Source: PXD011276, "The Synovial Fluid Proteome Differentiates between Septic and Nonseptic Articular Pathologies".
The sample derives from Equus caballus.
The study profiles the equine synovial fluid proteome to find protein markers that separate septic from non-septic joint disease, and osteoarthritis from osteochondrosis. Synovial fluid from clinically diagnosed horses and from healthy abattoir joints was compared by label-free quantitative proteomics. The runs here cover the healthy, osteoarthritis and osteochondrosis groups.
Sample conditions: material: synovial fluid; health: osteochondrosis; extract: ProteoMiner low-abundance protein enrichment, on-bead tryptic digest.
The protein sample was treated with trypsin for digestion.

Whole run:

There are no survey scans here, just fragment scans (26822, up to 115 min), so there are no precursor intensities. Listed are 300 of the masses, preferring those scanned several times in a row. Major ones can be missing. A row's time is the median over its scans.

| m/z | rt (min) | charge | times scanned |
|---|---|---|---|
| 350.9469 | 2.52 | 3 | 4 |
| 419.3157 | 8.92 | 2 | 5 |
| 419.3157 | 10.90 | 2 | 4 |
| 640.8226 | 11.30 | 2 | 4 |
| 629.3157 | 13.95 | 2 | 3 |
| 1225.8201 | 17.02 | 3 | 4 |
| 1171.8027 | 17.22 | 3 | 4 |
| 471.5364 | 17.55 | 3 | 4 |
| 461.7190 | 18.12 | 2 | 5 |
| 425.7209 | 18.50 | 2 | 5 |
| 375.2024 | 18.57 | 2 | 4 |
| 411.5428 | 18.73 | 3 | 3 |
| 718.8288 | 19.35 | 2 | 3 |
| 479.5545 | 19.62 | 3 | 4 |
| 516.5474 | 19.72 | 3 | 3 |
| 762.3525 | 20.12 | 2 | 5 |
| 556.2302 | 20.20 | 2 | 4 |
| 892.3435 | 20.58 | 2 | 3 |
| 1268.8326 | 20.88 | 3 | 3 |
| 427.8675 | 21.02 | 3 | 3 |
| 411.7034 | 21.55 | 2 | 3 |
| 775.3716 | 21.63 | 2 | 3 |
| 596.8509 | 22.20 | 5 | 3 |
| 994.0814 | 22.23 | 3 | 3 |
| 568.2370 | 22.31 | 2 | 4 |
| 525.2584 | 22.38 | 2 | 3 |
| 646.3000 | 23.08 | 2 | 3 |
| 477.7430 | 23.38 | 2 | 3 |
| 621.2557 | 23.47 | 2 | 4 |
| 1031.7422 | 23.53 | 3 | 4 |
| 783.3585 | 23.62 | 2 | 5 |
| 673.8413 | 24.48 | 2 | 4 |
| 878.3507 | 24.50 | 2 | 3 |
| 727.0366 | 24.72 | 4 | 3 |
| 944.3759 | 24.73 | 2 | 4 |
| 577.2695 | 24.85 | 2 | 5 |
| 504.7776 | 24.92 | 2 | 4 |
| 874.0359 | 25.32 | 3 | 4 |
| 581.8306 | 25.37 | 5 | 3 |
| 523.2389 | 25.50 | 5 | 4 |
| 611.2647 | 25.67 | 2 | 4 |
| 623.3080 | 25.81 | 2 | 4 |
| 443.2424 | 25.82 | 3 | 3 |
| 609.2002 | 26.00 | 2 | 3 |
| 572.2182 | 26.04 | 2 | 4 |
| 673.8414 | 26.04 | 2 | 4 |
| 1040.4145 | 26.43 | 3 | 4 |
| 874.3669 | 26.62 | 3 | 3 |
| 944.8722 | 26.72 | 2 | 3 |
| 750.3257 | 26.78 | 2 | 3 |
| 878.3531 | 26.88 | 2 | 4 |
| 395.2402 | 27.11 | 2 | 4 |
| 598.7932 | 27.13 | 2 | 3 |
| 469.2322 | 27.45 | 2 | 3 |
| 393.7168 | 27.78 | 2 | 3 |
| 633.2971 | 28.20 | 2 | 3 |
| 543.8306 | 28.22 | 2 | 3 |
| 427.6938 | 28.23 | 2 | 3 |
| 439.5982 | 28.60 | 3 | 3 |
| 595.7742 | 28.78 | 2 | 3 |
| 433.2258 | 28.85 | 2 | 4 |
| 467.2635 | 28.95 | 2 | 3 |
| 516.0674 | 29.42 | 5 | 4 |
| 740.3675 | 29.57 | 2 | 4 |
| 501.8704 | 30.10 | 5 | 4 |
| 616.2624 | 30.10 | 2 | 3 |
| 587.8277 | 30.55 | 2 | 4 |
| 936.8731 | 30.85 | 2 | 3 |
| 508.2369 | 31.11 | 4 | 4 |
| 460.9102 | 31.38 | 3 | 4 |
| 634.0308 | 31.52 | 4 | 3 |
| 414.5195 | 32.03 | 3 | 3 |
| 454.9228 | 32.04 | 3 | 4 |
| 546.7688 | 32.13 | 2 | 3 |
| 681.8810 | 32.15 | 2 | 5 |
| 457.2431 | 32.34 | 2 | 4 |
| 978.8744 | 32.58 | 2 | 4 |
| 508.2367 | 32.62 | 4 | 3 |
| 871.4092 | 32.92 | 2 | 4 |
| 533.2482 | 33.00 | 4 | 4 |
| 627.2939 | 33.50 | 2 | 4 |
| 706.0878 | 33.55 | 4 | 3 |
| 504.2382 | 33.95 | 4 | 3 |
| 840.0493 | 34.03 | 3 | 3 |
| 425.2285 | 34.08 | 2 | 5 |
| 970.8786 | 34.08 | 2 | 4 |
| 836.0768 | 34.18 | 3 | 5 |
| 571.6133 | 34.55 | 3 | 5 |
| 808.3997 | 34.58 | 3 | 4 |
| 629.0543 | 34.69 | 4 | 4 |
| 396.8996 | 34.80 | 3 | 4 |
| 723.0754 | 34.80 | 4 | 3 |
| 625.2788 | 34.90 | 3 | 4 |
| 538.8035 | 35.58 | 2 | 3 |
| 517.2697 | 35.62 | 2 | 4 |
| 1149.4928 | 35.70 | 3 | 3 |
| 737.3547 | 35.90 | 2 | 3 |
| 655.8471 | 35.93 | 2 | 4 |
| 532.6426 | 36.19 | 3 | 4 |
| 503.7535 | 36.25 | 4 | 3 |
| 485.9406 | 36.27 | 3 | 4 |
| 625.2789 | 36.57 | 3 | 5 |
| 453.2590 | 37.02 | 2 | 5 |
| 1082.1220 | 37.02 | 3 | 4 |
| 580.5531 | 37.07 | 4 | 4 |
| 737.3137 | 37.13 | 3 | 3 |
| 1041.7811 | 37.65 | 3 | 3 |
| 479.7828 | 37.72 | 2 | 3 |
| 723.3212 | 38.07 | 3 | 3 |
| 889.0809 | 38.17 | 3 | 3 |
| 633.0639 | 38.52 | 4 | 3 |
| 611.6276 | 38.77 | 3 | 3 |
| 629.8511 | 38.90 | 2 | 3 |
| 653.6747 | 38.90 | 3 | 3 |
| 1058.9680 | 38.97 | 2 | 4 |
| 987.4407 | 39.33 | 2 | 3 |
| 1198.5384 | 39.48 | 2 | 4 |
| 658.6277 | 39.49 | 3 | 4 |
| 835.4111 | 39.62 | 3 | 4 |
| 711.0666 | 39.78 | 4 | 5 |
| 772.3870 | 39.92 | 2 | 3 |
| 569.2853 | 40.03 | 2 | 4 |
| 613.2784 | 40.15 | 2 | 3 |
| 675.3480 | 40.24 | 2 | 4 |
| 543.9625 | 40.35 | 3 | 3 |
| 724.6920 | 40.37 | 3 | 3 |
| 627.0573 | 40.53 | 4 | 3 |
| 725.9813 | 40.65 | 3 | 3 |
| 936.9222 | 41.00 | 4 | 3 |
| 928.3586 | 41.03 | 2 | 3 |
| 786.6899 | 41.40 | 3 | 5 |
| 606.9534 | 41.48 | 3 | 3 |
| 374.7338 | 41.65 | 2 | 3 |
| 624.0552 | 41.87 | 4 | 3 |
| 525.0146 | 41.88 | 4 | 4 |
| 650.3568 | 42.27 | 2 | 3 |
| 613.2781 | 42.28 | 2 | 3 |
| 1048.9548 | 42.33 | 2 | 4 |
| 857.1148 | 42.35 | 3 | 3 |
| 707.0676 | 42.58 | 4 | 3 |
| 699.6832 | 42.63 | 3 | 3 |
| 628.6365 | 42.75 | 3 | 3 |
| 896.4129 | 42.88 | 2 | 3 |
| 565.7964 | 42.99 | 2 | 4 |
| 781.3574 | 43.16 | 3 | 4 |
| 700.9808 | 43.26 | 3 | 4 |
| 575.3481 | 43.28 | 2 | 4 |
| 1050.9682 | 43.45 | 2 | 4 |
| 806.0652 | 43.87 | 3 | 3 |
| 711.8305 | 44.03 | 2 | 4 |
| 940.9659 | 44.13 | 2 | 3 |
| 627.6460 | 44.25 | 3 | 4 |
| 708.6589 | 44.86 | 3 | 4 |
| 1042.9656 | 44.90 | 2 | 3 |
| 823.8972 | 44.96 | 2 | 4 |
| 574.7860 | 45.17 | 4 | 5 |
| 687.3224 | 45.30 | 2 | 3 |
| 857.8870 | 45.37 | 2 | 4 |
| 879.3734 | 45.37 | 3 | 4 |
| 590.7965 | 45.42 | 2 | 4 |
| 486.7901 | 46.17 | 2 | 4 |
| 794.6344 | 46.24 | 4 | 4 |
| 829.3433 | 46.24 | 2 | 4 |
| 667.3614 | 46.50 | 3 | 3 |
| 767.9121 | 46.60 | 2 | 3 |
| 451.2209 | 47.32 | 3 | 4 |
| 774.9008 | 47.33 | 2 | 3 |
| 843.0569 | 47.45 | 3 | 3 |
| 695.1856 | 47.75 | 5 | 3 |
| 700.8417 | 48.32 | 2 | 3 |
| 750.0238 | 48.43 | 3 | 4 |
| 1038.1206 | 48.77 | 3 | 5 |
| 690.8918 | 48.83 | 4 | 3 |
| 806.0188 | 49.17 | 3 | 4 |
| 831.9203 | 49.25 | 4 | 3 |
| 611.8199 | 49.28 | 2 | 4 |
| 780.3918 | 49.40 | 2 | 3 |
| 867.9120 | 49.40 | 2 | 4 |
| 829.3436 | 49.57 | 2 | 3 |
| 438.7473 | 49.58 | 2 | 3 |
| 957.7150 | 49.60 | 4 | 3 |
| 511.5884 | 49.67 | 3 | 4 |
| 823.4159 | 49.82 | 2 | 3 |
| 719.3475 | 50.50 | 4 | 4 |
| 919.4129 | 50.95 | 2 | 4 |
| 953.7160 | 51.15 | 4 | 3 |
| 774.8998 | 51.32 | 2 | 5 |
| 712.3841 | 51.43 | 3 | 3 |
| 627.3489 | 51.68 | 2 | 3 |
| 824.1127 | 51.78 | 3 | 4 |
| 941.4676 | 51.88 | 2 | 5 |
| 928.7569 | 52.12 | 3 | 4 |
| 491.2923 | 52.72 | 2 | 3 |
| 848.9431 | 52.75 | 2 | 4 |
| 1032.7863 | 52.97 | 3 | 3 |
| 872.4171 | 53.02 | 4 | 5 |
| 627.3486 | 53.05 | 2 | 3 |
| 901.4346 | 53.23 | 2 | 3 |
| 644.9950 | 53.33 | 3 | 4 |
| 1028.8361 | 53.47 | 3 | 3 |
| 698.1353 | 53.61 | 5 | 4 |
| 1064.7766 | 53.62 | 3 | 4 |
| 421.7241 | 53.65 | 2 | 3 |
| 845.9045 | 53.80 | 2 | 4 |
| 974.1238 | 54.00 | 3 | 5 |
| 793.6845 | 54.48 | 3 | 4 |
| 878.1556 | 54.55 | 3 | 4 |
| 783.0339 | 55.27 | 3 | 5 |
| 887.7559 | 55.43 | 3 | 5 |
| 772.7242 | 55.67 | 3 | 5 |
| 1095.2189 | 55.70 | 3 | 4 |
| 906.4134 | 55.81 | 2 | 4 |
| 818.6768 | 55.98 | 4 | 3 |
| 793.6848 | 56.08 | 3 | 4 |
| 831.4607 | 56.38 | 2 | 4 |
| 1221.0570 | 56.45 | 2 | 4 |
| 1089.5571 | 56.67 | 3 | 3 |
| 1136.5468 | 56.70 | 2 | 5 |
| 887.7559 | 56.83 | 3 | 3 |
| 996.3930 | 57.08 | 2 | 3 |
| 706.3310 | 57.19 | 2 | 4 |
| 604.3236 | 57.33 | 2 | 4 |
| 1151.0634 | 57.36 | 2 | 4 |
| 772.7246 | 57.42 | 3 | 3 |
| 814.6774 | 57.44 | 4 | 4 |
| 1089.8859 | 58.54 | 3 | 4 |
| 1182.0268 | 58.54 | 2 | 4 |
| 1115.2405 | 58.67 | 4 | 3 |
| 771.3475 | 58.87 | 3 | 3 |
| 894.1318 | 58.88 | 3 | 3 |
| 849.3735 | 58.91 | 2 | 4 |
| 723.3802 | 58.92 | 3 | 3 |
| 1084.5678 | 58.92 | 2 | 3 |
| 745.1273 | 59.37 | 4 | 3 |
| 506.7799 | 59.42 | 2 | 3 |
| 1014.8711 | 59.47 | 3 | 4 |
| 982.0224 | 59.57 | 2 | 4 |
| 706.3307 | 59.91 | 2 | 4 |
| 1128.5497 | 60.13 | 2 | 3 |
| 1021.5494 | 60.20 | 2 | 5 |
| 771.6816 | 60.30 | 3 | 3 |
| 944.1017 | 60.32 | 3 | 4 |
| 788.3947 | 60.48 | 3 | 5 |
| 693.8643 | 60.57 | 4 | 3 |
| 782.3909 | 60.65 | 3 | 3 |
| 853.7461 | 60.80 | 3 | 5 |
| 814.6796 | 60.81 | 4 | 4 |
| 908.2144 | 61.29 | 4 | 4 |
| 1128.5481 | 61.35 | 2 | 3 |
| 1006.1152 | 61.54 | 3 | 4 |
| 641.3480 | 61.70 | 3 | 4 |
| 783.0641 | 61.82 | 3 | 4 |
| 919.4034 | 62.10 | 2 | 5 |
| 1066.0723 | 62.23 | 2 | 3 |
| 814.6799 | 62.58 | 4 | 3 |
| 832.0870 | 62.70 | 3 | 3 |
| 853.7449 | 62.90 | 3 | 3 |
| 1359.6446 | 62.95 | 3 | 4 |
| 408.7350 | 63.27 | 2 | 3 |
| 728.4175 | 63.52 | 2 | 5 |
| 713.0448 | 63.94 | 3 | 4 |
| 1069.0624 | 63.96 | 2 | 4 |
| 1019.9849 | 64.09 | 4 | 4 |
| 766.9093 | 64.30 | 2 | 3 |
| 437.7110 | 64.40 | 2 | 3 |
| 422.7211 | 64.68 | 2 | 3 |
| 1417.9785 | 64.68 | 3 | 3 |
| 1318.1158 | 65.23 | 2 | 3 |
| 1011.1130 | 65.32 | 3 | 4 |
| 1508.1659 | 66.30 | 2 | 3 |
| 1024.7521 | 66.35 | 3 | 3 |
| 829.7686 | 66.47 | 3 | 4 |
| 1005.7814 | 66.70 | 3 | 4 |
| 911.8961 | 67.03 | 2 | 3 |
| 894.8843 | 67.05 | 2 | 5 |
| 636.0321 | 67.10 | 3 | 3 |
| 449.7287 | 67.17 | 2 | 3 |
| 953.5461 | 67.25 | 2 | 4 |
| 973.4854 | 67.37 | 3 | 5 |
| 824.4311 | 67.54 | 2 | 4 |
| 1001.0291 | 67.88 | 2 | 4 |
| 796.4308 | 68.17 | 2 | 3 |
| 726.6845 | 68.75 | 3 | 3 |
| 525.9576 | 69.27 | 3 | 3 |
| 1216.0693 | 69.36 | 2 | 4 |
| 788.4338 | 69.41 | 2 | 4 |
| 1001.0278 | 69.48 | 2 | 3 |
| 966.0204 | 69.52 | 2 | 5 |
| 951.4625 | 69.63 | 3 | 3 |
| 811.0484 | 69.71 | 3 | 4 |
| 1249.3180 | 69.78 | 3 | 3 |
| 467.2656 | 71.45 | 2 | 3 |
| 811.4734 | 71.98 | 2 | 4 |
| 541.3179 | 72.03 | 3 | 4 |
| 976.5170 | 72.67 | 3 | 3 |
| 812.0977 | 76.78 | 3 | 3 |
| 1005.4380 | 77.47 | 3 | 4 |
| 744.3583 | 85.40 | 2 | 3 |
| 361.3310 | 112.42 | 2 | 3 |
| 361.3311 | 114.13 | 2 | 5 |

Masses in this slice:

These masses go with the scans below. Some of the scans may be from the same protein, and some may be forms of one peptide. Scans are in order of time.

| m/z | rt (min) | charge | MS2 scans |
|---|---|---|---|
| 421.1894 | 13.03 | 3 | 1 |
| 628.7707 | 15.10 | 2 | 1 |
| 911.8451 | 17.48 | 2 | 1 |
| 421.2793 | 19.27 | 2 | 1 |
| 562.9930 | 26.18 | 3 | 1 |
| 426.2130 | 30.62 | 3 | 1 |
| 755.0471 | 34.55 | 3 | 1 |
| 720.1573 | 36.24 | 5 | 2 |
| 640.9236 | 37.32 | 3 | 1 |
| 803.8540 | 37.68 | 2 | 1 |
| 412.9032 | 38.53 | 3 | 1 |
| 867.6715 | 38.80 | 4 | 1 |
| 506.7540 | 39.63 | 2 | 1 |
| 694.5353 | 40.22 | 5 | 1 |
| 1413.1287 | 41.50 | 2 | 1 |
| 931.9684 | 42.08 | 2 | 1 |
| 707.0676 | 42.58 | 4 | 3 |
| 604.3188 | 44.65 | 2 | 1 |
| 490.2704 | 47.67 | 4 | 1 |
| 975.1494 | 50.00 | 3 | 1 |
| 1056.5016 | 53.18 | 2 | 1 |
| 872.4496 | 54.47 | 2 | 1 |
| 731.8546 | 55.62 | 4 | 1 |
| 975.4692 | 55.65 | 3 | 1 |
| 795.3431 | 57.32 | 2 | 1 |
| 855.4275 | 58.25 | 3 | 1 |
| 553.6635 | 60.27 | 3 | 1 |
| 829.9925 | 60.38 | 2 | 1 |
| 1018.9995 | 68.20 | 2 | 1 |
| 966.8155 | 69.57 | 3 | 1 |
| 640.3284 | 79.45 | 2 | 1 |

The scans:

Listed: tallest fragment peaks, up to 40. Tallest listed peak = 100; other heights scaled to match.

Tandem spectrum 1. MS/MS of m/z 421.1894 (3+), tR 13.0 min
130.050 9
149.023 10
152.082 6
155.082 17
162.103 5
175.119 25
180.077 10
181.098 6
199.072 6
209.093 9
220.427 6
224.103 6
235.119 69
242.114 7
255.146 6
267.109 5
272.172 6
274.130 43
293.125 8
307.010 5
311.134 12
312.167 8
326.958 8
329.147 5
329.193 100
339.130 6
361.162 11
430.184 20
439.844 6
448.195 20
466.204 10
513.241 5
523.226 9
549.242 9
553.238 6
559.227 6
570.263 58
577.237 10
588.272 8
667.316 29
Peptide candidates: {"HPGSSEPGS(-18.01)DGPR": "45%", "HPGSSEPGSD(-18.01)GPR": "40%"}
The site of the modification is ambiguous.
Source protein: Fibrinogen alpha chain (FGA, A0A3Q2HTG2)
Explained peaks under the best match: internal PG = 155.082; y1 = 175.119; internal PGS(-18.01) = 224.103; b2 = 235.119; internal PGS = 242.114; y2-NH3 = 255.146; y2 = 272.172; b3-H2O = 274.130; y3-NH3 = 312.167; internal PGSS = 329.147; y3 = 329.193; internal PGS(-18.01)D = 339.130; b4-H2O = 361.162; b5-H2O = 448.195; b5 = 466.204; y5 = 513.241; y6-NH3 = 553.238; y6 = 570.263; b6-H2O = 577.237; y7 = 667.316

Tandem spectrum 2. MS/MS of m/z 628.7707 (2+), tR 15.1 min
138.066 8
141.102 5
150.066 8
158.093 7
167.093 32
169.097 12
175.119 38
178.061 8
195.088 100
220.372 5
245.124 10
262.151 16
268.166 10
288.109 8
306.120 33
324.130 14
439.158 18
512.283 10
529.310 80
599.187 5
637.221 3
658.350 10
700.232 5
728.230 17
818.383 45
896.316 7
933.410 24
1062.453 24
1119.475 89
Peptide candidates: {"HGEDC(+57.02)EPAVSR": "99%"}
Source protein: Histidine-rich glycoprotein (hrg, A0A915VF08)
Explained peaks: internal PA-CO = 141.102; y1-NH3 = 158.093; a2 = 167.093; internal PA = 169.097; y1 = 175.119; b2 = 195.088; y2-NH3 = 245.124; y2 = 262.151; internal PAV = 268.166; b3-H2O = 306.120; b3 = 324.130; b4 = 439.158; y5-NH3 = 512.283; y5 = 529.310; b5 = 599.187; y6 = 658.350; a6 = 700.232; b6 = 728.230; y7 = 818.383; b8 = 896.316; y8 = 933.410; y9 = 1062.453; y10 = 1119.475

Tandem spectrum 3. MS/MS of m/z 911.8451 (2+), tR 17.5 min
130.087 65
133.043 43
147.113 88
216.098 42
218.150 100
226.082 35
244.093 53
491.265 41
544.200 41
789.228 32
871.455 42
Peptide candidates: {"NEDNAC(+57.02)HC(+57.02)SEDC(+57.02)LAK": "90%"}
Source protein: Autotaxin (ENPP2, A0A3Q2H8V4)
Explained peaks: y1-NH3 = 130.087; imm(C(cam)) = 133.043; y1 = 147.113; a2 = 216.098; y2 = 218.150; b2-H2O = 226.082; b2 = 244.093; y4 = 491.265; b5 = 544.200

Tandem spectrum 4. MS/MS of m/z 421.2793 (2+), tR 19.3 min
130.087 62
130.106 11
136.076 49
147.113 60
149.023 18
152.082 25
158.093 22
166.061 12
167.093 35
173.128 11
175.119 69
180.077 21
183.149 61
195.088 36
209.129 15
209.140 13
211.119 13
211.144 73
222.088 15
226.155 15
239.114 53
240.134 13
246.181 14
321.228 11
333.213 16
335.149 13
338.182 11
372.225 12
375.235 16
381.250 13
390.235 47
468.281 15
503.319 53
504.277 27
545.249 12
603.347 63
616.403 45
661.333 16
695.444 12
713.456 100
Peptide candidates: {"KPLIGSVK": "99%"}
Source protein: Cadherin-5 (CDH5, F7AWA5)
Explained peaks: y1-NH3 = 130.087; y1 = 147.113; b2-NH3 = 209.129; b2 = 226.155; y2 = 246.181; b3-H2O = 321.228; y3 = 333.213; y4-H2O = 372.225; internal PLIG = 381.250; y4 = 390.235; internal PLIGS = 468.281; y5 = 503.319; y6 = 616.403; b7 = 695.444; y7 = 713.456

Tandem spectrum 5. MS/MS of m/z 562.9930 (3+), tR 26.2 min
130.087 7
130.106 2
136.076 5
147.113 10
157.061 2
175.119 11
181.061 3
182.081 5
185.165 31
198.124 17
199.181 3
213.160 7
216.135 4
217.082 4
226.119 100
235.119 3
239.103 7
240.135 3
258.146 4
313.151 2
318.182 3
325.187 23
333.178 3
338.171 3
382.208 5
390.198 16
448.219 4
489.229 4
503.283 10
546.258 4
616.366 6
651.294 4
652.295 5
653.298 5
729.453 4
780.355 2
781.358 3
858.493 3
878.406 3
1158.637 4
Peptide candidates: {"LVTSKGDKELLIGGEK": "99%"}
Source protein: Fibrinogen alpha chain (FGA, A0A3Q2HTG2)
Explained peaks: y1-NH3 = 130.087; y1 = 147.113; a2 = 185.165; b2 = 213.160; y2-H2O = 258.146; y3 = 333.178; y4 = 390.198; y5 = 503.283; y6 = 616.366; y7 = 729.453; y8 = 858.493; y11 = 1158.637

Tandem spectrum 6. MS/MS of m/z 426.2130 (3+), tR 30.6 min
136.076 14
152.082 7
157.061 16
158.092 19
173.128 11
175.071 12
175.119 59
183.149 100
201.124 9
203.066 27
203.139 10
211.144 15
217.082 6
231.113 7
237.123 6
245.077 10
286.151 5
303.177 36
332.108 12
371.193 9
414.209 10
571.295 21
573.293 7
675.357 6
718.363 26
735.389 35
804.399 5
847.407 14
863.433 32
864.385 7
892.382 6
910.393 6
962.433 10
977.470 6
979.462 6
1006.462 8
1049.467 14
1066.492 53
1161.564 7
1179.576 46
Peptide candidates: {"ISAGSGEFPQQR": "90%"}
Source protein: Transmembrane protein 217 (TMEM217, A0A3Q2ICE4)
Explained peaks: y1-NH3 = 158.092; a2 = 173.128; y1 = 175.119; b2 = 201.124; y2-NH3 = 286.151; y2 = 303.177; y3-NH3 = 414.209; y5 = 675.357; y6 = 804.399

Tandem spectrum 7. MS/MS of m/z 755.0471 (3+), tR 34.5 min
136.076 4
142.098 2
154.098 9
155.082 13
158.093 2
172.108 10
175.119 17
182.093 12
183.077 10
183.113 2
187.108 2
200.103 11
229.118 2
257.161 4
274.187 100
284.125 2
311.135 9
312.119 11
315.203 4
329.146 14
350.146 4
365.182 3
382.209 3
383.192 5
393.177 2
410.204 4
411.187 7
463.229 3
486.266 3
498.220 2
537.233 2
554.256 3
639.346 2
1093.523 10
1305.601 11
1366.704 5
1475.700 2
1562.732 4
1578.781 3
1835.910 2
Peptide candidates: {"QAEVSGIPDHLTNC(+57.02)VRPDVR": "90%"}
Source protein: Autotaxin (ENPP2, A0A3Q2H8V4)
Explained peaks: y1-NH3 = 158.093; a2 = 172.108; y1 = 175.119; b2-H2O = 182.093; b2-NH3 = 183.077; internal VS = 187.108; b2 = 200.103; internal EV = 229.118; y2-NH3 = 257.161; y2 = 274.187; b3-H2O = 311.135; b3-NH3 = 312.119; b3 = 329.146; internal PDH = 350.146; internal GIPD = 383.192; b4-H2O = 410.204; b4-NH3 = 411.187; internal IPDH = 463.229; y4 = 486.266; b5-NH3 = 498.220; b6-H2O = 554.256; y11 = 1366.704; y13 = 1578.781; y16 = 1835.910

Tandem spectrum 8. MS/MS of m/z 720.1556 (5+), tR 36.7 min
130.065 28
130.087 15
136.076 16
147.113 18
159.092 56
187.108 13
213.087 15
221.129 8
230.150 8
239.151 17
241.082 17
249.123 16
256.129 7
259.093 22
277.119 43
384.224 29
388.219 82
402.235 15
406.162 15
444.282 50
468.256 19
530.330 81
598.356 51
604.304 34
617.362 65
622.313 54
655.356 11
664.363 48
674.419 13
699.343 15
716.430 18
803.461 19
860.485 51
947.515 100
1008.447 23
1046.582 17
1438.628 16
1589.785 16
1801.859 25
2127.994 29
Peptide candidates: {"VRPDSSGHGN(+0.98)TRPINPDWGTFEEVSGSVSPGTKK": "70%", "VRPDSSGHGNTRPIN(+0.98)PDWGTFEEVSGSVSPGTKK": "15%"}
The site of the modification is ambiguous.
Source protein: Fibrinogen alpha chain (FGA, A0A3Q2HTG2)
Explained peaks under the best match: y1-NH3 = 130.087; y1 = 147.113; imm(W) = 159.092; internal VS = 187.108; internal PD = 213.087; internal TF-CO = 221.129; internal TK = 230.150; b2-NH3 = 239.151; internal EE-H2O = 241.082; internal TF = 249.123; internal PGT = 256.129; internal EE = 259.093; internal FE = 277.119; internal PGTK = 384.224; y8++ = 402.235; internal FEE = 406.162; b4 = 468.256; y5 = 530.330; y6 = 617.362; b7 = 699.343; y7 = 716.430; y8 = 803.461; y9 = 860.485; y10 = 947.515; b10 = 1008.447; y11 = 1046.582; b15 = 1589.785; b17 = 1801.859; b20-H2O = 2127.994

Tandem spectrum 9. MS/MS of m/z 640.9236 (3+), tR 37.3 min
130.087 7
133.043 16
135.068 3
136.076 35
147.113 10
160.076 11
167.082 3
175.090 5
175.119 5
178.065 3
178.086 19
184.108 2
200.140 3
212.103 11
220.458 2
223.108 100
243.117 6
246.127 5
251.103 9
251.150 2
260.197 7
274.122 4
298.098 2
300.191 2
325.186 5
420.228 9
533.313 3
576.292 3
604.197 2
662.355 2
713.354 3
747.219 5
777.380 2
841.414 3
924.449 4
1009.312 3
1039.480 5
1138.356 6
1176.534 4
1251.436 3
Peptide candidates: {"SYSSC(+57.02)C(+57.02)HDFDELC(+57.02)LK": "99%"}
Source protein: Autotaxin (ENPP2, A0A3Q2H8V4)
Explained peaks: y1-NH3 = 130.087; imm(C(cam)) = 133.043; imm(Y) = 136.076; y1 = 147.113; a2 = 223.108; internal LC(+57.02)-CO = 246.127; b2 = 251.103; y2 = 260.197; internal LC(+57.02) = 274.122; internal C(+57.02)H = 298.098; y3 = 420.228; y4 = 533.313; y5 = 662.355; y6 = 777.380; y7 = 924.449; y8 = 1039.480; y9 = 1176.534

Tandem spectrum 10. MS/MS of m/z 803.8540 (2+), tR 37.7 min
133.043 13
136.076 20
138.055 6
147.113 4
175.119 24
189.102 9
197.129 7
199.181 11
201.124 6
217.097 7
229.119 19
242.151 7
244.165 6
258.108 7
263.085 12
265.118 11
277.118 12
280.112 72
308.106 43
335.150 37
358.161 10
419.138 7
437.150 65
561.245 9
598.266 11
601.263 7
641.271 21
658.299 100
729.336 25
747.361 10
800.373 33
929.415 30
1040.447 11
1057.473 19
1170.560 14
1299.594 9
Peptide candidates: {"C(+57.02)FELQEAAPPEC(+57.02)R": "99%"}
Source protein: Autotaxin (ENPP2, A0A3Q2H8V4)
Explained peaks: a1 = 133.043; y1 = 175.119; internal LQ = 242.151; internal QE = 258.108; internal FE = 277.118; a2 = 280.112; b2 = 308.106; y2 = 335.150; b3-H2O = 419.138; b3 = 437.150; y4 = 561.245; y5-NH3 = 641.271; y5 = 658.299; y6 = 729.336; y7 = 800.373; y8 = 929.415; y9-NH3 = 1040.447; y9 = 1057.473; y10 = 1170.560; y11 = 1299.594

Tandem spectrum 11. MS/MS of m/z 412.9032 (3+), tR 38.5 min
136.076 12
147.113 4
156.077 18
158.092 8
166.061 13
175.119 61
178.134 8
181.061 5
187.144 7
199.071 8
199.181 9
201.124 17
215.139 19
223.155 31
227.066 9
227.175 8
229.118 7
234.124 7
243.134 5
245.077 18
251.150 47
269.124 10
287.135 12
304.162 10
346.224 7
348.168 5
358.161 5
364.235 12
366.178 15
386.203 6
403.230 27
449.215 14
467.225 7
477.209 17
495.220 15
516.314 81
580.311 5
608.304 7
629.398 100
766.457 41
Peptide candidates: {"IEDIHLLVER": "99%"}
Source protein: Autotaxin (ENPP2, A0A3Q2H8V4)
Explained peaks: y1-NH3 = 158.092; y1 = 175.119; internal LL-CO = 199.181; internal DI-CO = 201.124; a2 = 215.139; internal IH-CO = 223.155; internal ED-H2O = 227.066; internal LL = 227.175; internal DI = 229.118; b2 = 243.134; internal ED = 245.077; internal IH = 251.150; y2-NH3 = 287.135; y2 = 304.162; b3 = 358.161; internal IHL = 364.235; internal DIH = 366.178; y3-NH3 = 386.203; y3 = 403.230; internal EDIH = 495.220; y4 = 516.314; a5 = 580.311; b5 = 608.304; y5 = 629.398; y6 = 766.457

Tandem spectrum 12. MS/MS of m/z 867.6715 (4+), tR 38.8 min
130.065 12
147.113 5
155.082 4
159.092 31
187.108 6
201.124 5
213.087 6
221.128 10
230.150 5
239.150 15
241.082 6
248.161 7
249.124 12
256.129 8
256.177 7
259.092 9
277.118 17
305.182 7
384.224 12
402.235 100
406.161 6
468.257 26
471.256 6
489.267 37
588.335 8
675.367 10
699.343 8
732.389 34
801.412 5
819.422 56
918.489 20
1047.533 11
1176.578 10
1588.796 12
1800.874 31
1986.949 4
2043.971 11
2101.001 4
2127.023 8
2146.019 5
Peptide candidates: {"VRPDSSGHGNTRPINPDWGTFEEVSGSVSPGTK": "99%"}
Source protein: Fibrinogen alpha chain (FGA, A0A3Q2HTG2)
Explained peaks: y1 = 147.113; internal PG = 155.082; imm(W) = 159.092; internal VS = 187.108; internal PD = 213.087; internal TF-CO = 221.128; y2-H2O = 230.150; b2-NH3 = 239.150; internal EE-H2O = 241.082; y2 = 248.161; internal TF = 249.124; internal PGT = 256.129; b2 = 256.177; internal EE = 259.092; internal FE = 277.118; y3 = 305.182; y4-H2O = 384.224; y4 = 402.235; internal FEE = 406.161; b4 = 468.257; y5-H2O = 471.256; y5 = 489.267; y6 = 588.335; y7 = 675.367; b7 = 699.343; y8 = 732.389; y9-H2O = 801.412; y9 = 819.422; y10 = 918.489; y11 = 1047.533; y12 = 1176.578; b15 = 1588.796; b17 = 1800.874; b18 = 1986.949; b19 = 2043.971; b20-H2O = 2127.023

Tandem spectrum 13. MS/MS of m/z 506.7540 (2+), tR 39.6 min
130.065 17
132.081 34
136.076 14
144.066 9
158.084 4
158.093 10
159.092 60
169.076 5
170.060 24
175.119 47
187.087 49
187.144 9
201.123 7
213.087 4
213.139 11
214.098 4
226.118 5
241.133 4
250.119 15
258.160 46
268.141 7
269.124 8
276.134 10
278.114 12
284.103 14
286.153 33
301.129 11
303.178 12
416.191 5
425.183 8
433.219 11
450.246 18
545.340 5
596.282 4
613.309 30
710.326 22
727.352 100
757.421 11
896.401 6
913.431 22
Peptide candidates: {"VWNYFQR": "99%"}
Source protein: Autotaxin (ENPP2, A0A3Q2H8V4)
Explained peaks: imm(Y) = 136.076; y1-NH3 = 158.093; imm(W) = 159.092; y1 = 175.119; internal NY-CO = 250.119; a2 = 258.160; internal FQ = 276.134; internal NY = 278.114; b2 = 286.153; internal WN = 301.129; y2 = 303.178; internal NYF = 425.183; y3-NH3 = 433.219; y3 = 450.246; y4-NH3 = 596.282; y4 = 613.309; b5 = 710.326; y5 = 727.352; y6-NH3 = 896.401; y6 = 913.431

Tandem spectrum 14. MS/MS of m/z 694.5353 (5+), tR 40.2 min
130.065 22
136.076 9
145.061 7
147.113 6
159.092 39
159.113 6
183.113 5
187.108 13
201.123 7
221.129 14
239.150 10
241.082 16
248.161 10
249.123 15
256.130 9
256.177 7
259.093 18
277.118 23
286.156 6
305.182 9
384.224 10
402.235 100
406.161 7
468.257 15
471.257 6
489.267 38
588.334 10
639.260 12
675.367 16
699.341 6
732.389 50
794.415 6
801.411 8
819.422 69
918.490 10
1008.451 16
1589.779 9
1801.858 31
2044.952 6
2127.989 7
Against scan 12, the neutral mass is about 0.98 Da heavier. The peaks in common include scan 12's y3, y4, y5, y6, y7, y8, y9 and y10. Shifted by that mass: scan 12's b15 to 1589.779, b17 to 1801.858, b19 to 2044.952.
Peptide candidates: {"VRPDSSGHGN(+0.98)TRPINPDWGTFEEVSGSVSPGTK": "85%", "VRPDSSGHGNTRPIN(+0.98)PDWGTFEEVSGSVSPGTK": "10%"}
The site of the modification is ambiguous.
Source protein: Fibrinogen alpha chain (FGA, A0A3Q2HTG2)
Explained peaks under the best match: internal SG = 145.061; y1 = 147.113; imm(W) = 159.092; internal VS-CO = 159.113; internal VS = 187.108; internal TF-CO = 221.129; b2-NH3 = 239.150; internal EE-H2O = 241.082; y2 = 248.161; internal TF = 249.123; internal PGT = 256.130; b2 = 256.177; internal EE = 259.093; internal FE = 277.118; y6-NH3++ = 286.156; y3 = 305.182; y4-H2O = 384.224; y4 = 402.235; internal FEE = 406.161; b4 = 468.257; y5-H2O = 471.257; y5 = 489.267; y6 = 588.334; y7 = 675.367; b7 = 699.341; y8 = 732.389; y9-H2O = 801.411; y9 = 819.422; y10 = 918.490; b10 = 1008.451; b15 = 1589.779; b17 = 1801.858; b19 = 2044.952; b20-H2O = 2127.989

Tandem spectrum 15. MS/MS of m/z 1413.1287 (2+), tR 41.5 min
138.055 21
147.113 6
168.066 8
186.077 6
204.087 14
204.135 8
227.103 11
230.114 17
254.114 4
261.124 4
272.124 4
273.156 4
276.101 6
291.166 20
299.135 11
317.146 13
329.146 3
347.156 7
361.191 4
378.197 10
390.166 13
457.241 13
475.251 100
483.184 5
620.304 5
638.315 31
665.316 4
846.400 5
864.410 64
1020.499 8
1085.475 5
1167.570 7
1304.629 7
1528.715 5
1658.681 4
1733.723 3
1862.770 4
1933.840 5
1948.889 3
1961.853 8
Peptide candidates: {"TQSMGLGSDGFTDSHHFGVPEYPSSGK": "99%"}
Source protein: Fibrinogen alpha chain (FGA, A0A3Q2HTG2)
Explained peaks: y1 = 147.113; y2 = 204.135; internal PE = 227.103; b2 = 230.114; internal PSS-H2O = 254.114; internal YP = 261.124; internal PSS = 272.124; y3-H2O = 273.156; internal SMG = 276.101; y3 = 291.166; b3-H2O = 299.135; b3 = 317.146; internal PSSG = 329.146; y4 = 378.197; internal PEY = 390.166; y5-H2O = 457.241; y5 = 475.251; y6-H2O = 620.304; y6 = 638.315; y8-H2O = 846.400; y8 = 864.410; y10 = 1020.499; b21-H2O++ = 1085.475; y11 = 1167.570; y12 = 1304.629; y14 = 1528.715; b16 = 1658.681; b18 = 1862.770; a19 = 1933.840; y18 = 1948.889; b19 = 1961.853

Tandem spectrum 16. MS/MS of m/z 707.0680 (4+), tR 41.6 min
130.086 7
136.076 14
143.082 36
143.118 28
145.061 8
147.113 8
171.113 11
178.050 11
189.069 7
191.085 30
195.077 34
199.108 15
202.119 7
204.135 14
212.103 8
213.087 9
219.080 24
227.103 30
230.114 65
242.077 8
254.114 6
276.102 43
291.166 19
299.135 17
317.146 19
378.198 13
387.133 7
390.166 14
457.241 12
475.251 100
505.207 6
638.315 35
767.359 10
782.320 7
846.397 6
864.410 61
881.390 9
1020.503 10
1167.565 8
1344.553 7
The same neutral mass as scan 15, in a different charge state and at about the same time. Recurring here: that scan's y2, y3, y4, y5, y6, y8, y10 and y11.
Peptide candidates: {"TQSMGLGSDGFTDSHHFGVPEYPSSGK": "99%"}
Source protein: Fibrinogen alpha chain (FGA, A0A3Q2HTG2)
Explained peaks: y1-NH3 = 130.086; imm(Y) = 136.076; internal GL-CO = 143.118; internal GS = 145.061; y1 = 147.113; internal GL = 171.113; internal MG = 189.069; internal SM-CO = 191.085; internal PE-CO = 199.108; a2 = 202.119; y2 = 204.135; b2-H2O = 212.103; b2-NH3 = 213.087; internal SM = 219.080; internal PE = 227.103; b2 = 230.114; internal SMG = 276.102; y3 = 291.166; b3-H2O = 299.135; b3 = 317.146; y4 = 378.198; internal PEY = 390.166; y5-H2O = 457.241; y5 = 475.251; b5 = 505.207; y6 = 638.315; y7 = 767.359; y8-H2O = 846.397; y8 = 864.410; y10 = 1020.503; y11 = 1167.565

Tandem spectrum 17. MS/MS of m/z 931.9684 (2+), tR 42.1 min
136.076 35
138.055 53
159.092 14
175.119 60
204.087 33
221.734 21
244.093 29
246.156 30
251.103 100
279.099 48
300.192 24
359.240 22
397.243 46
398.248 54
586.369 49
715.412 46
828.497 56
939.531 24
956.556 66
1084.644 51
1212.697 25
Peptide candidates: {"DYEDQQKQLEQVIAR": "99%"}
Source protein: Fibrinogen alpha chain (FGA, A0A3Q2HTG2)
Explained peaks: imm(Y) = 136.076; y1 = 175.119; internal DQ = 244.093; y2 = 246.156; a2 = 251.103; b2 = 279.099; y3 = 359.240; y5 = 586.369; y6 = 715.412; y7 = 828.497; y8-NH3 = 939.531; y8 = 956.556; y9 = 1084.644; y10 = 1212.697

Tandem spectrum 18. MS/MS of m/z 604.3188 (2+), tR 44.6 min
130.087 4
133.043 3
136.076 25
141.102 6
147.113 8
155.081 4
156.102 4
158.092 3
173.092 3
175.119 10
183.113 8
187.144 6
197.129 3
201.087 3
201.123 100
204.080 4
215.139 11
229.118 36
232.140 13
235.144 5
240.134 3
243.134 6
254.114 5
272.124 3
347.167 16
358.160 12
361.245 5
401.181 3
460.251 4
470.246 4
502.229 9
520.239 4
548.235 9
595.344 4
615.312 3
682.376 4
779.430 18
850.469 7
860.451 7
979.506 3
Peptide candidates: {"DLEAPSSFTIK": "90%"}
Source protein: Cadherin-5 (CDH5, F7AWA5)
Explained peaks: y1-NH3 = 130.087; y1 = 147.113; internal EA-CO = 173.092; internal TI-CO = 187.144; internal TI-H2O = 197.129; internal EA = 201.087; a2 = 201.123; internal TI = 215.139; b2 = 229.118; internal LE = 243.134; internal PSS-H2O = 254.114; internal PSS = 272.124; b3 = 358.160; y3 = 361.245; internal PSSFT = 520.239; y5 = 595.344; y6 = 682.376; y7 = 779.430; y8 = 850.469; y9 = 979.506

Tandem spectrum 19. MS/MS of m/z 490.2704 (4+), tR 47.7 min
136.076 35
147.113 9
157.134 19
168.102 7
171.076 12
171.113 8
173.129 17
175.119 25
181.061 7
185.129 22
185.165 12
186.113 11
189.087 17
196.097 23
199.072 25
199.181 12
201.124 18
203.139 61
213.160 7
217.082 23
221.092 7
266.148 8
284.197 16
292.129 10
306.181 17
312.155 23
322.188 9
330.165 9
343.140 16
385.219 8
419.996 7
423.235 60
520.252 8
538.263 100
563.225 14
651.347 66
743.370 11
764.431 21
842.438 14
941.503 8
Peptide candidates: {"ISEYQLVALVVDKDTHK": "90%"}
Source protein: Cadherin-5 (CDH5, F7AWA5)
Explained peaks: imm(Y) = 136.076; y1 = 147.113; a2 = 173.129; b2 = 201.124; b3-H2O = 312.155; b3 = 330.165; y3 = 385.219; y6 = 743.370; y7 = 842.438; y8 = 941.503
Likely interfering peptide: ESLLDTFR, 2+, precursor 490.76. Ions: y1 = 175.119; b2 = 217.082; y2 = 322.188; y3 = 423.235; y4 = 538.263; y5 = 651.347; y6 = 764.431

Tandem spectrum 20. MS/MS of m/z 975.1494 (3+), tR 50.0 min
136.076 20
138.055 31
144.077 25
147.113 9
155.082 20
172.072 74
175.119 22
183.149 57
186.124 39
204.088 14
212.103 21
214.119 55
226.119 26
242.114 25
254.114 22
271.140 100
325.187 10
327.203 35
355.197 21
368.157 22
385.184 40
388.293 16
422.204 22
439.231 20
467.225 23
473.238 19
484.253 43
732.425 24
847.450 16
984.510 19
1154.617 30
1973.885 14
Peptide candidates: {"NGVNVISGPIFDYDYDGLHDTQDKIK": "90%"}
Source protein: Autotaxin (ENPP2, A0A3Q2H8V4)
Explained peaks: imm(Y) = 136.076; a2 = 144.077; y1 = 147.113; internal GP = 155.082; b2 = 172.072; internal VN-CO = 186.124; internal VN = 214.119; internal SGP = 242.114; b3-NH3 = 254.114; b3 = 271.140; internal NVI = 327.203; internal ISGP = 355.197; b4-NH3 = 368.157; b4 = 385.184; y3 = 388.293; b5-NH3 = 467.225; internal PIFD = 473.238; b5 = 484.253; y6 = 732.425; y7 = 847.450; y8 = 984.510; y10 = 1154.617

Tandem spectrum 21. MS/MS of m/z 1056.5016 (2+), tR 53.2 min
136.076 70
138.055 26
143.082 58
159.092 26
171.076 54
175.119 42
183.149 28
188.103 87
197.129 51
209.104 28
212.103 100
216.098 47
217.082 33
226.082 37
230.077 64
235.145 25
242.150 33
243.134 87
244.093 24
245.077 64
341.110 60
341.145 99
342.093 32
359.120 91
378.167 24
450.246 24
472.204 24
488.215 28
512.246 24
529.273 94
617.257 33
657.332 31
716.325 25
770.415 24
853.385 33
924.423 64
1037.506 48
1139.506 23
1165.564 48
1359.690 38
Peptide candidates: {"NTPNEFEVHAIQLENDEI": "60%"}
Source protein: Cell growth regulator with EF hand domain protein 1 (CGREF1, F6RYJ8), if the peptide is right
Explained peaks: a2 = 188.103; b2 = 216.098; y2-H2O = 243.134; y4-H2O = 472.204; b10 = 1139.506

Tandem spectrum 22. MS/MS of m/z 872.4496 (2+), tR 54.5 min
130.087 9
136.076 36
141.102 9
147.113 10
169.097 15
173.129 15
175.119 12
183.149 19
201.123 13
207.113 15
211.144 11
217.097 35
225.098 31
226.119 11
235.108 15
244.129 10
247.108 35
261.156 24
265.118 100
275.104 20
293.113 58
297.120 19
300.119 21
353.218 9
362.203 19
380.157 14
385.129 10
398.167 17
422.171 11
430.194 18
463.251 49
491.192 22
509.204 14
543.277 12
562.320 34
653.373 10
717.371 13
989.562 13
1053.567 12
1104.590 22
Peptide candidates: {"EYFSIDGSGLIVTTNK": "90%"}
Source protein: Cadherin-5 (CDH5, F7AWA5)
Explained peaks: y1-NH3 = 130.087; imm(Y) = 136.076; y1 = 147.113; internal SI-CO = 173.129; internal SI = 201.123; internal FS-CO = 207.113; internal FS-H2O = 217.097; internal FS = 235.108; y2-NH3 = 244.129; y2 = 261.156; a2 = 265.118; b2-H2O = 275.104; b2 = 293.113; y3 = 362.203; b3-H2O = 422.171; y4 = 463.251; b4-H2O = 509.204; y5 = 562.320; y10 = 989.562; y11 = 1104.590

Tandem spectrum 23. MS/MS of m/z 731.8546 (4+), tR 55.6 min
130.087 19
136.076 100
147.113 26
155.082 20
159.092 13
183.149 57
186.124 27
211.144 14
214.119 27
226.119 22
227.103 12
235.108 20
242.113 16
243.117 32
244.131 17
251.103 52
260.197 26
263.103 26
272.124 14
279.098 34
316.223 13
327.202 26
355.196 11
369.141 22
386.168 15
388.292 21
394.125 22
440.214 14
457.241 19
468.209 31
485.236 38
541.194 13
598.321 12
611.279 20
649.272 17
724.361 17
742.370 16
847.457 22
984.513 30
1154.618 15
Relative to scan 20, this peptide measures about 0.96 Da heavier. Recurring here: that scan's y1, y3, y7, y8 and y10.
Peptide candidates: {"N(+0.98)GVNVISGPIFDYDYDGLHDTQDKIK": "90%"}
Source protein: Autotaxin (ENPP2, A0A3Q2H8V4)
Explained peaks: y1-NH3 = 130.087; imm(Y) = 136.076; y1 = 147.113; internal GP = 155.082; internal PI-CO = 183.149; internal VN-CO = 186.124; internal PI = 211.144; internal VN = 214.119; internal FD-CO = 235.108; internal SGP = 242.113; a3 = 244.131; internal DY-CO = 251.103; y2 = 260.197; internal FD = 263.103; b3 = 272.124; internal DY = 279.098; internal NVI = 327.202; internal ISGP = 355.196; b4-NH3 = 369.141; b4 = 386.168; y3 = 388.292; internal DYD = 394.125; a5 = 457.241; b5-NH3 = 468.209; b5 = 485.236; internal FDYD = 541.194; b6 = 598.321; b8-H2O = 724.361; b8 = 742.370; y7 = 847.457; y8 = 984.513; y10 = 1154.618

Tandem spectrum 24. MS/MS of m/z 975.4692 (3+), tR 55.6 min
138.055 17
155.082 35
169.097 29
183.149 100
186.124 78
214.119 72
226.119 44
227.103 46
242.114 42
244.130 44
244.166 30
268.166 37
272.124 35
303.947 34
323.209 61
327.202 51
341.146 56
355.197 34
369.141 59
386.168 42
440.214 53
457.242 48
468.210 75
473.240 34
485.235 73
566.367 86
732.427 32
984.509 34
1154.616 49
The same neutral mass as scan 23, at another charge and at about the same time. Shared peaks include that scan's b3, b4, b5, y8 and y10.
Peptide candidates: {"N(+0.98)GVNVISGPIFDYDYDGLHDTQDKIK": "55%"}
Source protein: Autotaxin (ENPP2, A0A3Q2H8V4), if the peptide is right
Explained peaks: internal SGP = 242.114; a3 = 244.130; internal GPI = 268.166; b3 = 272.124; internal NVI = 327.202; internal ISGP = 355.197; b4-NH3 = 369.141; b4 = 386.168; a5 = 457.242; b5-NH3 = 468.210; internal PIFD = 473.240; b5 = 485.235; y6 = 732.427; y8 = 984.509; y10 = 1154.616

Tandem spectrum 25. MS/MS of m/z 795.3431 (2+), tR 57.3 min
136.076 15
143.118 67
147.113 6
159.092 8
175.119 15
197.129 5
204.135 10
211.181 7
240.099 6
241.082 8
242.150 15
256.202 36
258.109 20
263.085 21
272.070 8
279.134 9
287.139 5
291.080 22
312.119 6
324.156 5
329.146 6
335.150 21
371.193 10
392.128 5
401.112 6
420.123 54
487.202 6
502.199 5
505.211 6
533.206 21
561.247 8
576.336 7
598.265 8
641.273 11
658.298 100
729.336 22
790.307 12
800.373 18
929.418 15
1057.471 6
Compared with scan 10, the neutral mass is about 17.02 Da lighter. Recurring here: that scan's y1, y2, y4, y5, y6, y7, y8 and y9. Shifted by that mass: that scan's b2 to 291.080, b3 to 420.123.
Peptide candidates: {"C(+39.99)FELQEAAPPEC(+57.02)R": "75%"}
Source protein: Autotaxin (ENPP2, A0A3Q2H8V4), if the peptide is right
Explained peaks: y1 = 175.119; internal QE-H2O = 240.099; internal LQ = 242.150; internal QE = 258.109; a2 = 263.085; b2 = 291.080; internal PPE = 324.156; internal QEA = 329.146; y2 = 335.150; internal ELQ = 371.193; a3 = 392.128; b3 = 420.123; a4 = 505.211; b4 = 533.206; y4 = 561.247; y5-NH3 = 641.273; y5 = 658.298; y6 = 729.336; b6 = 790.307; y7 = 800.373; y8 = 929.418; y9 = 1057.471

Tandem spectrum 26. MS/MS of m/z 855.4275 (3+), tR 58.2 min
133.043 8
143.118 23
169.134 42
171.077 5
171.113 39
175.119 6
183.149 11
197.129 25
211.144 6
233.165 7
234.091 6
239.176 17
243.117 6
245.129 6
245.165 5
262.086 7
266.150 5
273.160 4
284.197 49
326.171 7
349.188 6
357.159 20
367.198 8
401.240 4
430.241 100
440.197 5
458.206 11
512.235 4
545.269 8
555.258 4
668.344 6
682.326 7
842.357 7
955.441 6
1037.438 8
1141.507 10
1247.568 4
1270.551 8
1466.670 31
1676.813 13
Peptide candidates: no peptide assigned

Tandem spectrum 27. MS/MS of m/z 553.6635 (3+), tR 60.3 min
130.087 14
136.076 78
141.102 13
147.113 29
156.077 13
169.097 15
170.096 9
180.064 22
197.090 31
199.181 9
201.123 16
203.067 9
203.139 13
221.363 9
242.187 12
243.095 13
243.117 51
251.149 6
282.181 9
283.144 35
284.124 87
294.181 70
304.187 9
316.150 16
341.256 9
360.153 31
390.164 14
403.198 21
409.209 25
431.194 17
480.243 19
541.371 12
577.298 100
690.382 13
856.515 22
Peptide candidates: {"LKVSLLSDLLPADFK": "99%"}
Source protein: Fibrinogen alpha chain (FGA, A0A3Q2HTG2)
Explained peaks: y1-NH3 = 130.087; y1 = 147.113; b2 = 242.187; internal LPA = 282.181; internal PAD = 284.124; y2 = 294.181; internal LSD = 316.150; b3 = 341.256; y3 = 409.209; internal PADF = 431.194; y4 = 480.243; b5 = 541.371; y5 = 577.298; y6 = 690.382; b8 = 856.515

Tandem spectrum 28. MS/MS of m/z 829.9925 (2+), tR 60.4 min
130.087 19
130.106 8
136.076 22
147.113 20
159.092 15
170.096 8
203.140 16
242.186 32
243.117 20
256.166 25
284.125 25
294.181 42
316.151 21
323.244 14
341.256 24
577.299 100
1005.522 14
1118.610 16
Same neutral mass as scan 27, at another charge and at about the same time. Shared peaks include that scan's b2, b3, y1, y2 and y5.
Peptide candidates: {"LKVSLLSDLLPADFK": "99%"}
Source protein: Fibrinogen alpha chain (FGA, A0A3Q2HTG2)
Explained peaks: y1-NH3 = 130.087; y1 = 147.113; b2 = 242.186; internal PAD = 284.125; y2 = 294.181; internal LSD = 316.151; b3-H2O = 323.244; b3 = 341.256; y5 = 577.299; y9 = 1005.522; y10 = 1118.610

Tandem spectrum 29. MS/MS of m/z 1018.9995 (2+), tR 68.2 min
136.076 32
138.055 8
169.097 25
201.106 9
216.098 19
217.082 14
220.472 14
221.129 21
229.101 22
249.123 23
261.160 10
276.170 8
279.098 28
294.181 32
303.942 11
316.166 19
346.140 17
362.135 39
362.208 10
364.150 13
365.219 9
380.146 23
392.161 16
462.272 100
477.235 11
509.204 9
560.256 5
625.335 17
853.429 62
Peptide candidates: {"YDTFLVTNMVPMYPAFK": "90%"}
Source protein: Autotaxin (ENPP2, A0A3Q2H8V4)
Explained peaks: imm(Y) = 136.076; internal PA = 169.097; internal PM-CO = 201.106; internal TN = 216.098; internal DT = 217.082; internal TF-CO = 221.129; internal PM = 229.101; internal TF = 249.123; internal FL = 261.160; y2-H2O = 276.170; b2 = 279.098; y2 = 294.181; internal PAF = 316.166; internal DTF-H2O = 346.140; b3-H2O = 362.135; internal TFL = 362.208; internal DTF = 364.150; y3 = 365.219; b3 = 380.146; y4 = 462.272; internal DTFL = 477.235; b4-H2O = 509.204; internal PMYPA = 560.256; y5 = 625.335; y7 = 853.429

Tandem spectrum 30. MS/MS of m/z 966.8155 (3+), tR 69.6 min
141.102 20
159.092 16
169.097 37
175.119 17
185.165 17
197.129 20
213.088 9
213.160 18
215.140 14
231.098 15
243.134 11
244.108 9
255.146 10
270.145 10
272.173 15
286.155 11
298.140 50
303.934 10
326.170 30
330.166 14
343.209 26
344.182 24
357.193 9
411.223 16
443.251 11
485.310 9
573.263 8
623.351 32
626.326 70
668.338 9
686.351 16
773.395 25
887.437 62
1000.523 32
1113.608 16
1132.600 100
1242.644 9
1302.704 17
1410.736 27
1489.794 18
Peptide candidates: {"VLETQDLDGDGLMTPAELINFPGEAPR": "90%"}
Source protein: Cell growth regulator with EF hand domain protein 1 (CGREF1, F6RYJ8)
Explained peaks: internal PA-CO = 141.102; internal PA = 169.097; y1 = 175.119; a2 = 185.165; internal ET-H2O = 213.088; b2 = 213.160; internal ET = 231.098; internal LE = 243.134; y2-NH3 = 255.146; internal TPA = 270.145; y2 = 272.173; internal PAE = 298.140; y3 = 343.209; internal PAEL = 411.223; b4 = 443.251; y6 = 626.326; y7 = 773.395; y8 = 887.437; y9 = 1000.523; y10 = 1113.608; y11 = 1242.644; y13 = 1410.736
Likely interfering peptide: ITEVWGIPSPIDTVFTR, 2+, precursor 966.02. Ions: b2 = 215.140; b3 = 344.182; y5 = 623.351; b6 = 686.351; y10 = 1132.600; y12 = 1302.704

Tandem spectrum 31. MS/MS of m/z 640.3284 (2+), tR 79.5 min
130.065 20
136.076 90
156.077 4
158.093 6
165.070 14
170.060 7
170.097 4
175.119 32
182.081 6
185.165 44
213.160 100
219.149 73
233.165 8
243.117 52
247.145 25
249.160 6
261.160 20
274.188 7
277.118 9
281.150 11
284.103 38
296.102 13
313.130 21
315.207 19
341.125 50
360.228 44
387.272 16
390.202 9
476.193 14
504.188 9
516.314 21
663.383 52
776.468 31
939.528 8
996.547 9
Peptide candidates: {"WN(-17.03)GYLFELVR": "75%"}
Source protein: Histidine-rich glycoprotein (hrg, A0A915VF08), if the peptide is right
Explained peaks: imm(Y) = 136.076; y1-NH3 = 158.093; y1 = 175.119; internal LV-CO = 185.165; internal LV = 213.160; internal LF-CO = 233.165; internal LF = 261.160; y2 = 274.188; internal FE = 277.118; b2 = 284.103; a3 = 313.130; b3 = 341.125; y3 = 387.272; internal LFE = 390.202; a4 = 476.193; b4 = 504.188; y4 = 516.314; y5 = 663.383; y6 = 776.468; y7 = 939.528; y8 = 996.547

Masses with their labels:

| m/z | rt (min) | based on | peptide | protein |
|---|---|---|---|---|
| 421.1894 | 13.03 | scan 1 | HPGSSEPGS(-18.01)DGPR (site uncertain) | FGA |
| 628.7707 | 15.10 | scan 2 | HGEDC(+57.02)EPAVSR | hrg |
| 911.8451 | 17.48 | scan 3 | NEDNAC(+57.02)HC(+57.02)SEDC(+57.02)LAK | ENPP2 |
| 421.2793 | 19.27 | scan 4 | KPLIGSVK | CDH5 |
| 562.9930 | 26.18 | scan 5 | LVTSKGDKELLIGGEK | FGA |
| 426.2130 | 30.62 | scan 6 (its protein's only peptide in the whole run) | ISAGSGEFPQQR | TMEM217 (rests on one peptide) |
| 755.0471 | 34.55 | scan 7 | QAEVSGIPDHLTNC(+57.02)VRPDVR | ENPP2 |
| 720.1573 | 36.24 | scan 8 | VRPDSSGHGN(+0.98)TRPINPDWGTFEEVSGSVSPGTKK (site uncertain) | FGA |
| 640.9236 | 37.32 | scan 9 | SYSSC(+57.02)C(+57.02)HDFDELC(+57.02)LK | ENPP2 |
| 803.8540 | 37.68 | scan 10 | C(+57.02)FELQEAAPPEC(+57.02)R | ENPP2 |
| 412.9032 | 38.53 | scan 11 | IEDIHLLVER | ENPP2 |
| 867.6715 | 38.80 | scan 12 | VRPDSSGHGNTRPINPDWGTFEEVSGSVSPGTK | FGA |
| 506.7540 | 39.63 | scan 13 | VWNYFQR | ENPP2 |
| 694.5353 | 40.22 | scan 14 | VRPDSSGHGN(+0.98)TRPINPDWGTFEEVSGSVSPGTK (site uncertain) | FGA |
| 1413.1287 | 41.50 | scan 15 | TQSMGLGSDGFTDSHHFGVPEYPSSGK | FGA |
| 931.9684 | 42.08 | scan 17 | DYEDQQKQLEQVIAR | FGA |
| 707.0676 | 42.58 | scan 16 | TQSMGLGSDGFTDSHHFGVPEYPSSGK | FGA |
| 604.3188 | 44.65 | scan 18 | DLEAPSSFTIK | CDH5 |
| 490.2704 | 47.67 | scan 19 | ISEYQLVALVVDKDTHK | CDH5 |
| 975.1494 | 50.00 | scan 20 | NGVNVISGPIFDYDYDGLHDTQDKIK | ENPP2 |
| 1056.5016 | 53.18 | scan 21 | NTPNEFEVHAIQLENDEI (uncertain) | CGREF1, if the peptide is right |
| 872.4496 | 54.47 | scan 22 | EYFSIDGSGLIVTTNK | CDH5 |
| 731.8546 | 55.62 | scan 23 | N(+0.98)GVNVISGPIFDYDYDGLHDTQDKIK | ENPP2 |
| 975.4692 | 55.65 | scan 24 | N(+0.98)GVNVISGPIFDYDYDGLHDTQDKIK (uncertain) | ENPP2, if the peptide is right |
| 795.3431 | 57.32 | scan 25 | C(+39.99)FELQEAAPPEC(+57.02)R (uncertain) | ENPP2, if the peptide is right |
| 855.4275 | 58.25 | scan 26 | unlabelled | - |
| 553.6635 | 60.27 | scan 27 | LKVSLLSDLLPADFK | FGA |
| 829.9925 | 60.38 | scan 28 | LKVSLLSDLLPADFK | FGA |
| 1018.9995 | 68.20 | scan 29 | YDTFLVTNMVPMYPAFK | ENPP2 |
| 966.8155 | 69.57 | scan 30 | VLETQDLDGDGLMTPAELINFPGEAPR | CGREF1 |
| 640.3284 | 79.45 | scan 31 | WN(-17.03)GYLFELVR (uncertain) | hrg, if the peptide is right |

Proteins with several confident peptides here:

- Scans 1, 5, 8, 12, 14, 15, 16, 17, 27 and 28: 7 peptides of Fibrinogen alpha chain (FGA, A0A3Q2HTG2). These scans cover residues 193-207, 221-235, 412-424, 499-532, 539-554 and 636-662 of its 733 residues.
- Scans 3, 7, 9, 10, 11, 13, 20, 23 and 29: 8 peptides of Autotaxin (ENPP2, A0A3Q2H8V4). These scans cover residues 70-82, 89-103, 120-134, 448-457, 671-690, 726-742, 744-750 and 761-786 of its 895 residues. Scans 24 and 25 may belong here too.
- Scans 4, 18, 19 and 22: 4 peptides of Cadherin-5 (CDH5, F7AWA5). These scans cover residues 177-204, 262-277 and 452-459 of its 850 residues.